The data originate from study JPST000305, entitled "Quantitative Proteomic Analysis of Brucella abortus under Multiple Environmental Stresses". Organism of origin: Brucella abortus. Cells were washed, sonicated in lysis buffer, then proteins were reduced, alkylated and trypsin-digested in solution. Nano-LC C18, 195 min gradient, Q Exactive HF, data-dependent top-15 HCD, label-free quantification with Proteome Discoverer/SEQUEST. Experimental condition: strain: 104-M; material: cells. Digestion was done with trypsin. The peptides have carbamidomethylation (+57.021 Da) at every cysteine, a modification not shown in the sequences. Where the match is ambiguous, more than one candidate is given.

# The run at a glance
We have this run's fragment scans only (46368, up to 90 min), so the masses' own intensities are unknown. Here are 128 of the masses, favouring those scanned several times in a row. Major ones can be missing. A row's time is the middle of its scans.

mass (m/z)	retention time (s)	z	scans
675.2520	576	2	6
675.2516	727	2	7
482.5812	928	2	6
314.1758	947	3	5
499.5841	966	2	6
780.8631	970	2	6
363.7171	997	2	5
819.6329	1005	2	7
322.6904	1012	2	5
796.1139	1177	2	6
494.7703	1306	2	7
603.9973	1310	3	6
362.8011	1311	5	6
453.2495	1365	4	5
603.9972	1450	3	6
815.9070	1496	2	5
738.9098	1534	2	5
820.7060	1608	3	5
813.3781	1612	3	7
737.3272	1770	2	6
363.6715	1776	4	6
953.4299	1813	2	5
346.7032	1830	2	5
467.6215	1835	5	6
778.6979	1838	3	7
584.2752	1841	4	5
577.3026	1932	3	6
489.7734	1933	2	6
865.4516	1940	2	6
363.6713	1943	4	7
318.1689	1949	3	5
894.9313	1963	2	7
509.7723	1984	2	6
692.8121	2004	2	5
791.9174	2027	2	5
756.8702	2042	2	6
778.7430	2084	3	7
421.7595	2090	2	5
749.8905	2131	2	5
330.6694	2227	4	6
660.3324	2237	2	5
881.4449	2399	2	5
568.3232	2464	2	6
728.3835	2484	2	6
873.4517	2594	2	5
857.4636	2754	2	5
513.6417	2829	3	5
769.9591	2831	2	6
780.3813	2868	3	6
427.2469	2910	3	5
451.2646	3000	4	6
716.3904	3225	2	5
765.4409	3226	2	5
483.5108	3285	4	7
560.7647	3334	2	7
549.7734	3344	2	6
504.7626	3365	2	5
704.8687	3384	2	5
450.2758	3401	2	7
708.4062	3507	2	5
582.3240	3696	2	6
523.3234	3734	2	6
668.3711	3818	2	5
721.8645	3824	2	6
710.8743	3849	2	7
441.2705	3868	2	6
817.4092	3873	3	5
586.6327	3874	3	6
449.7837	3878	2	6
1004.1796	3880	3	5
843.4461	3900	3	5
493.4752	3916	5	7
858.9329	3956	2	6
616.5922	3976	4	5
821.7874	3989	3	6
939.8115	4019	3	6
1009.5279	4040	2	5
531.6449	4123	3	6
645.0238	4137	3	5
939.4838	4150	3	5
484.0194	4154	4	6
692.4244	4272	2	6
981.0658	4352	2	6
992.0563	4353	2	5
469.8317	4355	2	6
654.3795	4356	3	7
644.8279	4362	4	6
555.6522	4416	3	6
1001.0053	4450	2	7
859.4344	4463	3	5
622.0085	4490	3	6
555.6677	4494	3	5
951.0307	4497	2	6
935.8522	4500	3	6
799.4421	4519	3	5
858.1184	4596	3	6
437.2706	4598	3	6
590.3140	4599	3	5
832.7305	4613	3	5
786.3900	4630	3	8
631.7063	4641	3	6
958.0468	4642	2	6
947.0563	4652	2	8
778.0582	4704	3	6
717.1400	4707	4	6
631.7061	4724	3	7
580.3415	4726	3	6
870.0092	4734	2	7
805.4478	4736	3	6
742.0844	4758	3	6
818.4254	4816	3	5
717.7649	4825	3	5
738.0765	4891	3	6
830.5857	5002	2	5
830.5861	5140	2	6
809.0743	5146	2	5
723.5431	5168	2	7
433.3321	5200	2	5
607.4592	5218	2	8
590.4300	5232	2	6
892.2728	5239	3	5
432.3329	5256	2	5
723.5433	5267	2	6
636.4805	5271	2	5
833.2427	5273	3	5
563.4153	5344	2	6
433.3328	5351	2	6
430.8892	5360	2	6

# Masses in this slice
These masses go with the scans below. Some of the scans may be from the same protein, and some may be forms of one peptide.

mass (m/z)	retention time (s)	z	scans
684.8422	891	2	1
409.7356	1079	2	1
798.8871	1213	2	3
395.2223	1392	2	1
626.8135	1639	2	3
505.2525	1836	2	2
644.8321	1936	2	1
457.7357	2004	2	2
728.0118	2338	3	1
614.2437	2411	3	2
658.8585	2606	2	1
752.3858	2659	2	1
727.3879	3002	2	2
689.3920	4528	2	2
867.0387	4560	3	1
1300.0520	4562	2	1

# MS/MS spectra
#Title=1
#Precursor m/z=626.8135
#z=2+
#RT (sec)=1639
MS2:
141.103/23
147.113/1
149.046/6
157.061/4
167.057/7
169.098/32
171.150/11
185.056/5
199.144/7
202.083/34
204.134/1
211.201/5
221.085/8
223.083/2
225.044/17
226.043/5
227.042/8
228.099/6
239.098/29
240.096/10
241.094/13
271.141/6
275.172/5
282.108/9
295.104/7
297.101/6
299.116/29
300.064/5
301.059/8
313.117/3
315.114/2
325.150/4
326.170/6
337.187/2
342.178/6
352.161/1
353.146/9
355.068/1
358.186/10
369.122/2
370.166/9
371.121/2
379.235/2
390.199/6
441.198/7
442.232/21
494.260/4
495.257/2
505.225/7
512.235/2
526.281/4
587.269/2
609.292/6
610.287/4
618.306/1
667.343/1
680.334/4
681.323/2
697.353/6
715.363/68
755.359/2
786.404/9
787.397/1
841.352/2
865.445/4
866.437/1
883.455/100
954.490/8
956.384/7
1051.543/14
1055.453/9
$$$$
Assigned peaks: y1+ = 147.113; y2+ = 204.134; y3+ = 275.172; y4+ = 390.199; y5+ = 505.225; y6+ = 618.306; y7+ = 715.363; y7++ = 358.186; y8+ = 786.404; y9+ = 883.455; y9++ = 442.232; y10+ = 954.490; y11+ = 1051.543; y11++ = 526.281; b2+ = 202.083; y7-H2O+ = 697.353; y9-H2O+ = 865.445; y9-NH3+ = 866.437; b2-NH3+ = 185.056; b3-NH3+ = 282.108; b4-H2O+ = 352.161; b4-NH3+ = 353.146; a3+ = 271.141; int PA-CO = 141.103; int PA = 169.098; int PLD = 326.170; int PAPA = 337.187; int PAPL = 379.235; int PLDD = 441.198; int PAPLD = 494.260; int PLDDA = 512.235; int PAPLDD = 609.292
Likeliest peptide: SNPAPAPLDDAGK, probability 99%

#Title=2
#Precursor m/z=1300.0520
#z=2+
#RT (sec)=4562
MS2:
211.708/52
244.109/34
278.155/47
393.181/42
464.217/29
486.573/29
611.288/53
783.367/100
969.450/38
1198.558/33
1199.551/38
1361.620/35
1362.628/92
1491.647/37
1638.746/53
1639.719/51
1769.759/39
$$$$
Assigned peaks: y2+ = 278.155; y3+ = 393.181; y4+ = 464.217; y5+ = 611.288; y7+ = 783.367; y8+ = 969.450; y10+ = 1198.558; y11+ = 1361.620; b2+ = 244.109
Likeliest peptide: GWSEEQNMFEYTQWTAFADMK, probability 90%

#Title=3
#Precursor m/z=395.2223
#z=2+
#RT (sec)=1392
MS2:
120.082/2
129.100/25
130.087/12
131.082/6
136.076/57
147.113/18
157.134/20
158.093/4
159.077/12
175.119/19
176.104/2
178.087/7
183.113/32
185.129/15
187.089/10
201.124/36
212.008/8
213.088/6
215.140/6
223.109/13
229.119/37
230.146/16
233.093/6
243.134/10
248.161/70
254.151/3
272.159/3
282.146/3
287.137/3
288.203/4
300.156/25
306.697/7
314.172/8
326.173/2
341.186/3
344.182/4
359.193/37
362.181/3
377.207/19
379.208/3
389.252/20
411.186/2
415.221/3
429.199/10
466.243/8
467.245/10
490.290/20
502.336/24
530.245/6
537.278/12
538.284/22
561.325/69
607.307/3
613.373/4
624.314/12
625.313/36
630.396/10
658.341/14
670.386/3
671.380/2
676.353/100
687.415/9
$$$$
Assigned peaks: y1+ = 147.113; y2+ = 248.161; y3+ = 377.207; y4+ = 490.290; y5+ = 561.325; y6+ = 676.353; b2+ = 229.119; b3+ = 300.156; y1-NH3+ = 130.087; y3-H2O+ = 359.193; y6-H2O+ = 658.341; b3-H2O+ = 282.146; a2+ = 201.124; a3+ = 272.159; int AL-CO = 157.134; int AL = 185.129; int LE-CO = 215.140; int LE = 243.134; int ALE = 314.172; int LET-H2O = 326.173; int LET = 344.182; int ALET = 415.221; int DALE = 429.199
Likeliest peptide: LDALETK, probability 99%

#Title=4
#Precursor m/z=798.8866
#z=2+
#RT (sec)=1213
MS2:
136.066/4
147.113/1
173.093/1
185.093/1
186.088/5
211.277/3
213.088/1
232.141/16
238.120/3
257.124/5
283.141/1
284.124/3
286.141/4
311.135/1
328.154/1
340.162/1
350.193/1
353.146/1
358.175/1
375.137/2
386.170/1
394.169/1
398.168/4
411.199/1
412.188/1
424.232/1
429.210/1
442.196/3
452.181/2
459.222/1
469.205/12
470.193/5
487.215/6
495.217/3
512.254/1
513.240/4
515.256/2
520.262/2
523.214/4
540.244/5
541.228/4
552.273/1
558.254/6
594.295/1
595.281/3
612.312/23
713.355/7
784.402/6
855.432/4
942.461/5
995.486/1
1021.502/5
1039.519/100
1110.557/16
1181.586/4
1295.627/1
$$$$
Assigned peaks: y2+ = 232.141; y5+ = 515.256; y6+ = 612.312; y7+ = 713.355; y8+ = 784.402; y9+ = 855.432; y10+ = 942.461; y11+ = 1039.519; y11++ = 520.262; y12+ = 1110.557; y13+ = 1181.586; y14+ = 1295.627; b5+ = 487.215; b6+ = 558.254; y6-H2O+ = 594.295; y6-NH3+ = 595.281; y11-H2O+ = 1021.502; b2-H2O+ = 213.088; b3-H2O+ = 284.124; b4-H2O+ = 398.168; b5-H2O+ = 469.205; b5-NH3+ = 470.193; b6-H2O+ = 540.244; b6-NH3+ = 541.228; a5+ = 459.222; int TA = 173.093; int PS = 185.093; int AN = 186.088; int ANA = 257.124; int TANA = 358.175
Likeliest peptide: ETANAAPSAATPPADGR, probability 99%

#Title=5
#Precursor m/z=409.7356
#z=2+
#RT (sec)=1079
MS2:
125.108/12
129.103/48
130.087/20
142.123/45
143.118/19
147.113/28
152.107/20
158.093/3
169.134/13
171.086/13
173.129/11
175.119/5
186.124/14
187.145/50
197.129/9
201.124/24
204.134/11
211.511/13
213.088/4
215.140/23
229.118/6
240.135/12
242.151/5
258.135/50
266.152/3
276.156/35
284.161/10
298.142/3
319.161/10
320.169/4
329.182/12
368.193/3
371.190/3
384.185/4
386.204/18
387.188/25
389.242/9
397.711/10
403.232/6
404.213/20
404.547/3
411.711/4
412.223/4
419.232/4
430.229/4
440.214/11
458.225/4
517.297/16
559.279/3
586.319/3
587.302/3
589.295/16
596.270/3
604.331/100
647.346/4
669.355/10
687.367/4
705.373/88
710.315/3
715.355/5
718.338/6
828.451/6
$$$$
Assigned peaks: y1+ = 147.113; y2+ = 276.156; y3+ = 404.213; y4+ = 517.297; y5+ = 604.331; y6+ = 705.373; b2+ = 215.140; y1-H2O+ = 129.103; y1-NH3+ = 130.087; y3-H2O+ = 386.204; y3-NH3+ = 387.188; y5-H2O+ = 586.319; y5-NH3+ = 587.302; y6-H2O+ = 687.367; b2-H2O+ = 197.129; b3-H2O+ = 284.161; a2+ = 187.145; int SL-CO = 173.129; int SL = 201.124; int LQ = 242.151; int SLQ = 329.182; int LQE = 371.190; int TSLQ = 430.229; int SLQE = 458.225
Likeliest peptide: LTSLQEK, probability 99%

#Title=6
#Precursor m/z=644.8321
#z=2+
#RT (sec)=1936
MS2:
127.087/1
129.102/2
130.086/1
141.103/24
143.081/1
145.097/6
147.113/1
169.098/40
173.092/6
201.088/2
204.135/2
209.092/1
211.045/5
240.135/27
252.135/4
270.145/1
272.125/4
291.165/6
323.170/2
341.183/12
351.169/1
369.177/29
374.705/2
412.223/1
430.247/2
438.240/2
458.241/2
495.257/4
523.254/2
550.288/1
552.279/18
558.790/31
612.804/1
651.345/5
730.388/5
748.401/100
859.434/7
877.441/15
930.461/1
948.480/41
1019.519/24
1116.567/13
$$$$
Assigned peaks: y1+ = 147.113; y2+ = 204.135; y3+ = 291.165; y4+ = 438.240; y5+ = 495.257; y6+ = 552.279; y7+ = 651.345; y8+ = 748.401; y8++ = 374.705; y9+ = 877.441; y10+ = 948.480; y11+ = 1019.519; y12+ = 1116.567; y12++ = 558.790; b2+ = 173.092; b3+ = 270.145; b4+ = 341.183; b5+ = 412.223; y1-H2O+ = 129.102; y1-NH3+ = 130.086; y8-H2O+ = 730.388; y9-H2O+ = 859.434; y10-H2O+ = 930.461; b3-H2O+ = 252.135; b4-H2O+ = 323.170; b6-H2O+ = 523.254; a2+ = 145.097; int PA-CO = 141.103; int AA = 143.081; int PA = 169.098; int AE = 201.088; int PAA = 240.135; int AAE = 272.125; int PAAE = 369.177; int PVGGF = 458.241
Likeliest peptide: ATPAAEPVGGFSGK, probability 99%

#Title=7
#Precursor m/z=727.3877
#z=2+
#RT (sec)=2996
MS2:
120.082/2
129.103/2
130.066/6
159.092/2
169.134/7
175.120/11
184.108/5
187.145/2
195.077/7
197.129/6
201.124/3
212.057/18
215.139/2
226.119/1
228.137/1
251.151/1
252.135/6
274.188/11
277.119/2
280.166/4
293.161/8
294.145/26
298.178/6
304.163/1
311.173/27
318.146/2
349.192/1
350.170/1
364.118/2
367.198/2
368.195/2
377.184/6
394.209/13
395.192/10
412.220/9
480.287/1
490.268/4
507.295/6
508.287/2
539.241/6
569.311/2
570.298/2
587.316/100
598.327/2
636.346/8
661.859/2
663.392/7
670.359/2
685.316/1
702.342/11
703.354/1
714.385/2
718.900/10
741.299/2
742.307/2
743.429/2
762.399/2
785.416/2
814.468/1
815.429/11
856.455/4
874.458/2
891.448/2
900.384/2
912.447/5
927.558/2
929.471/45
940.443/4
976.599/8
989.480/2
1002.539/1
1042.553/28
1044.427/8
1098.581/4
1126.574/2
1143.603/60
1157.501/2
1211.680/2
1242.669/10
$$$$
Assigned peaks: y1+ = 175.120; y2+ = 274.188; y4+ = 490.268; y5+ = 587.316; y6+ = 702.342; y7+ = 815.429; y8+ = 929.471; y9+ = 1042.553; y10+ = 1143.603; y11+ = 1242.669; y12++ = 670.359; b3+ = 311.173; b4+ = 412.220; y5-H2O+ = 569.311; y6-NH3+ = 685.316; y8-NH3+ = 912.447; y10-NH3+ = 1126.574; y12-NH3++ = 661.859; b2-NH3+ = 195.077; b3-H2O+ = 293.161; b3-NH3+ = 294.145; b4-H2O+ = 394.209; b4-NH3+ = 395.192; b5-H2O+ = 507.295; a2+ = 184.108; int PV-CO = 169.134; int TI-CO = 187.145; int PV = 197.129; int VT = 201.124; int TI = 215.139; int IN = 228.137; int PVT-H2O = 280.166; int PVT = 298.178
Likeliest peptide: NPVTINLDPSEVR, probability 99%

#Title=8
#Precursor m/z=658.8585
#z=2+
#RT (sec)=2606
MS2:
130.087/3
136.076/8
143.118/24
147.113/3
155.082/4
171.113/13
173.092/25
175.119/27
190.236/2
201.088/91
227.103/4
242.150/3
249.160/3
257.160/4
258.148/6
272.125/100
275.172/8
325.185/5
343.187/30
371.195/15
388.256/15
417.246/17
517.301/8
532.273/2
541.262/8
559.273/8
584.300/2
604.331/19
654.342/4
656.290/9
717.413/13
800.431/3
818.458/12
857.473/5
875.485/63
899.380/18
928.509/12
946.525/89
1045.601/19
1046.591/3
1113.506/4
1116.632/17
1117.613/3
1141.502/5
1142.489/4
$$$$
Assigned peaks: y1+ = 147.113; y2+ = 275.172; y3+ = 388.256; y4+ = 517.301; y5+ = 604.331; y6+ = 717.413; y7+ = 818.458; y8+ = 875.485; y9+ = 946.525; y10+ = 1045.601; y11+ = 1116.632; b2+ = 201.088; b3+ = 272.125; b4+ = 371.195; y1-NH3+ = 130.087; y2-H2O+ = 257.160; y2-NH3+ = 258.148; y8-H2O+ = 857.473; y9-H2O+ = 928.509; a2+ = 173.092; int AV-CO = 143.118; int AV = 171.113; int LQ = 242.150
Likeliest peptide: AEAVAGTLSELQK, probability 99%

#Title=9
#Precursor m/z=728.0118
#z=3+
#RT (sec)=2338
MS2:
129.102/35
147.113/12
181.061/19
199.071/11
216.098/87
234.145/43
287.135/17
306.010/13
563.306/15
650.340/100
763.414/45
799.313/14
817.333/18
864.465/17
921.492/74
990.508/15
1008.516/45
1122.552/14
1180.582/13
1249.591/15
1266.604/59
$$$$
Assigned peaks: y1+ = 147.113; y2+ = 234.145; y5+ = 563.306; y6+ = 650.340; y7+ = 763.414; y8+ = 864.465; y9+ = 921.492; y10+ = 1008.516; y11+ = 1122.552; y13+ = 1266.604; b2+ = 216.098; b3+ = 287.135; b9+ = 817.333; y1-H2O+ = 129.102; y10-H2O+ = 990.508; y13-NH3+ = 1249.591; b2-NH3+ = 199.071; b9-H2O+ = 799.313
Likeliest peptide: SQADEASAGVSGNSGTISSLESK, probability 99%

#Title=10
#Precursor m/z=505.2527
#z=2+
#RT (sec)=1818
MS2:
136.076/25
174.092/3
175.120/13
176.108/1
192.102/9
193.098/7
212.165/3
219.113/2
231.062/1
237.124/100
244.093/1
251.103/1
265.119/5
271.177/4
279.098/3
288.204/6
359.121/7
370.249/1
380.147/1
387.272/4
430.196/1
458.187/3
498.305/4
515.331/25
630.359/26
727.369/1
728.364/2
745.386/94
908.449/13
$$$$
Assigned peaks: y1+ = 175.120; y2+ = 288.204; y3+ = 387.272; y4+ = 515.331; y5+ = 630.359; y6+ = 745.386; y7+ = 908.449; b2+ = 265.119; b3+ = 380.147; y2-NH3+ = 271.177; y3-NH3+ = 370.249; y4-NH3+ = 498.305; y6-H2O+ = 727.369; y6-NH3+ = 728.364; a2+ = 237.124; int DD = 231.062; int DQ = 244.093; int YD-CO = 251.103; int YD = 279.098; int DDQ = 359.121; int DDQV = 458.187; Y immonium = 136.076
Likeliest peptide: TYDDQVLR, probability 99%

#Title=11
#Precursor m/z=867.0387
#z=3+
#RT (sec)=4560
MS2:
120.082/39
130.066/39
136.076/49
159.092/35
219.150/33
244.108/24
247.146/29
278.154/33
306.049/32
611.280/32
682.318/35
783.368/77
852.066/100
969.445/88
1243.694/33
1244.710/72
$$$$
Same neutral mass as scan 2, in a different charge state and at about the same time. Recurring here: scan 2's b2+, y2+, y5+, y7+ and y8+.
Assigned peaks: y2+ = 278.154; y5+ = 611.280; y6+ = 682.318; y7+ = 783.368; y8+ = 969.445; b2+ = 244.108; F immonium = 120.082; Y immonium = 136.076; W immonium = 159.092
Likeliest peptide: GWSEEQNMFEYTQWTAFADMK, probability 90%

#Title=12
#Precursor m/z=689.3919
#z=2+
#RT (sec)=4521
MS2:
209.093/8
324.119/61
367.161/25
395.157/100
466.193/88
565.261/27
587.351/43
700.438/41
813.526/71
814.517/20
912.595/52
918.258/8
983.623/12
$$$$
Assigned peaks: y6+ = 587.351; y7+ = 700.438; y8+ = 813.526; y9+ = 912.595; y10+ = 983.623; b2+ = 209.093; b3+ = 324.119; b4+ = 395.157; b5+ = 466.193; b6+ = 565.261; a4+ = 367.161
Likeliest peptide: (-17.03)-QPDAAVLIAANALK, probability 99%

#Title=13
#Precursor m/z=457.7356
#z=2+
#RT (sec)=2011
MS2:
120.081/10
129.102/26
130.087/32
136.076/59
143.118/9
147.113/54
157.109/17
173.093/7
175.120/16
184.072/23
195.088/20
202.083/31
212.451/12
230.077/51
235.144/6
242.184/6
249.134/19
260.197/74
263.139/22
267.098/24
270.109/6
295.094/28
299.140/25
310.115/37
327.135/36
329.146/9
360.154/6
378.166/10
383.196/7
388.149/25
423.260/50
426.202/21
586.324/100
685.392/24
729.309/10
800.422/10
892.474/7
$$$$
Assigned peaks: y1+ = 147.113; y2+ = 260.197; y3+ = 423.260; y4+ = 586.324; y5+ = 685.392; y6+ = 800.422; b2+ = 230.077; b3+ = 329.146; y1-H2O+ = 129.102; y1-NH3+ = 130.087; y2-H2O+ = 242.184; a2+ = 202.083; int VY-CO = 235.144; int VY = 263.139; int YY-CO = 299.140; int YY = 327.135; int DVY = 378.166; int VYY = 426.202; Y immonium = 136.076
Likeliest peptide: NDVYYIK, probability 99%

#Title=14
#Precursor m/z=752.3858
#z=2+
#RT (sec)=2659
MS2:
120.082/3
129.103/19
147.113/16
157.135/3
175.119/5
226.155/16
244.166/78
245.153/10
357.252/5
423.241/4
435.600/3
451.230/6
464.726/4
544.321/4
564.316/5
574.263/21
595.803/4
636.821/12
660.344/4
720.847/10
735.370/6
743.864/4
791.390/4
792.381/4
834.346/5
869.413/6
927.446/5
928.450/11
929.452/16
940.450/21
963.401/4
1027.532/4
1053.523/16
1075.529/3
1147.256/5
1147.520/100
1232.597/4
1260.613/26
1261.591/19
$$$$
Assigned peaks: y1+ = 147.113; y2+ = 244.166; y3+ = 357.252; y7+ = 869.413; y8+ = 940.450; y10++ = 595.803; b4+ = 451.230; b5+ = 564.316; b10+ = 1147.520; b10++ = 574.263; b11+ = 1260.613; y1-H2O+ = 129.103; y2-H2O+ = 226.155; a2+ = 157.135; parent-NH3++ = 743.864; F immonium = 120.082
Likeliest peptide: LAEHIANNFDIPK and a sodium ion in place of a proton (+21.982 Da), position not fixed by the fragments, probability 90%

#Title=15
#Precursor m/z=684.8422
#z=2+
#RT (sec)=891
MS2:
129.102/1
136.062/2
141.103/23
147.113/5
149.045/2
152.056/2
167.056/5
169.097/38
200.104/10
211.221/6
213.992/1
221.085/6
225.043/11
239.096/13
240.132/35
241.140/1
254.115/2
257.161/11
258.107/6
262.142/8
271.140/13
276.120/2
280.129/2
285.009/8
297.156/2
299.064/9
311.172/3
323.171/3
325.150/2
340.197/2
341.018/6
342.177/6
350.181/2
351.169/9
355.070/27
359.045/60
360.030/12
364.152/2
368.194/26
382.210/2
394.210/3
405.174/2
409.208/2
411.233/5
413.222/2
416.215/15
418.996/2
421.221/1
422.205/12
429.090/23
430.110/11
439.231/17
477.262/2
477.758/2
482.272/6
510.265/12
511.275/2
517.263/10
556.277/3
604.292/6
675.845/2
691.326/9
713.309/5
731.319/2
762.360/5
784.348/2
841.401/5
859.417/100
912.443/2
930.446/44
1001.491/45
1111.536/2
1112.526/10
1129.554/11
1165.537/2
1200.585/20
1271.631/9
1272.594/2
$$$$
Assigned peaks: y1+ = 147.113; y2+ = 262.142; y4+ = 416.215; y5+ = 517.263; y6+ = 604.292; y7+ = 691.326; y8+ = 762.360; y9+ = 859.417; y10+ = 930.446; y11+ = 1001.491; y12+ = 1129.554; y13+ = 1200.585; y14+ = 1271.631; b2+ = 169.097; b3+ = 240.132; b4+ = 368.194; b5+ = 439.231; b6+ = 510.265; y1-H2O+ = 129.102; y9-H2O+ = 841.401; y10-H2O+ = 912.443; y12-H2O+ = 1111.536; y12-NH3+ = 1112.526; y12-H2O++ = 556.277; b4-H2O+ = 350.181; b4-NH3+ = 351.169; b5-H2O+ = 421.221; b5-NH3+ = 422.205; a2+ = 141.103; a4+ = 340.197; a5+ = 411.233; a6+ = 482.272; parent-H2O++ = 675.845; int AQ = 200.104; int SST-H2O = 258.107; int AAQ = 271.140; int SST = 276.120; int AAPA = 311.172; int AAQA = 342.177
Likeliest peptide: PAAQAAPASSTGPDK, probability 99%

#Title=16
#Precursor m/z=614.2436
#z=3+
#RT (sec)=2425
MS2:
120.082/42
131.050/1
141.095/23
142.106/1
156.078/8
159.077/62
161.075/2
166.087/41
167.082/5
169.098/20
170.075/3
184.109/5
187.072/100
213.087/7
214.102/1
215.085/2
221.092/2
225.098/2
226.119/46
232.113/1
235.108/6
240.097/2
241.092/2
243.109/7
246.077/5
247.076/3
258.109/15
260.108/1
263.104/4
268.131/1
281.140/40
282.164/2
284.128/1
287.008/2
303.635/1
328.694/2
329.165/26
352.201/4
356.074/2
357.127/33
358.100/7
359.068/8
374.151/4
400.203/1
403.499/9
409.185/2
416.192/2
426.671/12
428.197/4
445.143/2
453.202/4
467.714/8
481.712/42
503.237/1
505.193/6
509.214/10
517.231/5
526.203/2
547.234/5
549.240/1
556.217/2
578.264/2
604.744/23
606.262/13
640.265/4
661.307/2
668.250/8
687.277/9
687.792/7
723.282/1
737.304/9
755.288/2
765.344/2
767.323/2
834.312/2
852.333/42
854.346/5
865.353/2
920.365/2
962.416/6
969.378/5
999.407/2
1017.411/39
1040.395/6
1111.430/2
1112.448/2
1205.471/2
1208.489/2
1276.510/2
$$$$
Assigned peaks: no ion series assigned
Likeliest peptide: unassigned

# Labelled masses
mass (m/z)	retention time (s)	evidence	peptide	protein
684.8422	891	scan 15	PAAQAAPASSTGPDK	Phage-related protein (Q57B10)
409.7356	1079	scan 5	LTSLQEK	Phage-related protein (Q57B10)
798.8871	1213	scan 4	ETANAAPSAATPPADGR	Phage-related protein (Q57B10)
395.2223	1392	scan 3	LDALETK	Phage-related protein (Q57B10)
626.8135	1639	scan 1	SNPAPAPLDDAGK	Phage-related protein (Q57B10)
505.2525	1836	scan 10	TYDDQVLR	Choloylglycine hydrolase family protein (Q57C43)
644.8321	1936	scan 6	ATPAAEPVGGFSGK	Phage-related protein (Q57B10)
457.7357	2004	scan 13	NDVYYIK	Choloylglycine hydrolase family protein (Q57C43)
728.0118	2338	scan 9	SQADEASAGVSGNSGTISSLESK	Phage-related protein (Q57B10)
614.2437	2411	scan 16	unknown	-
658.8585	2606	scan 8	AEAVAGTLSELQK	Phage-related protein (Q57B10)
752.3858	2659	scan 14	LAEHIANNFDIPK with a sodium ion in place of a proton (+21.982 Da) (unlocalised)	Choloylglycine hydrolase family protein (Q57C43)
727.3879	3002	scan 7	NPVTINLDPSEVR	Phage-related protein (Q57B10)
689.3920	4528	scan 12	(-17.03)-QPDAAVLIAANALK	Phage-related protein (Q57B10)
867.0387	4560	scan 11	GWSEEQNMFEYTQWTAFADMK	Choloylglycine hydrolase family protein (Q57C43)
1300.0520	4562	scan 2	GWSEEQNMFEYTQWTAFADMK	Choloylglycine hydrolase family protein (Q57C43)

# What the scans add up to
- Scans 1, 3, 4, 5, 6, 7, 8, 9, 12 and 15: 10 peptides of Phage-related protein (BruAb1_1862, Q57B10). These scans cover residues 15-27, 37-50, 55-69, 85-101, 156-168, 185-197, 222-228, 234-263 and 270-283 of its 458 residues.
- Scans 2, 10, 11, 13 and 14: 4 peptides of Choloylglycine hydrolase family protein (BruAb1_1463, Q57C43). These scans cover residues 289-337 of its 367 residues.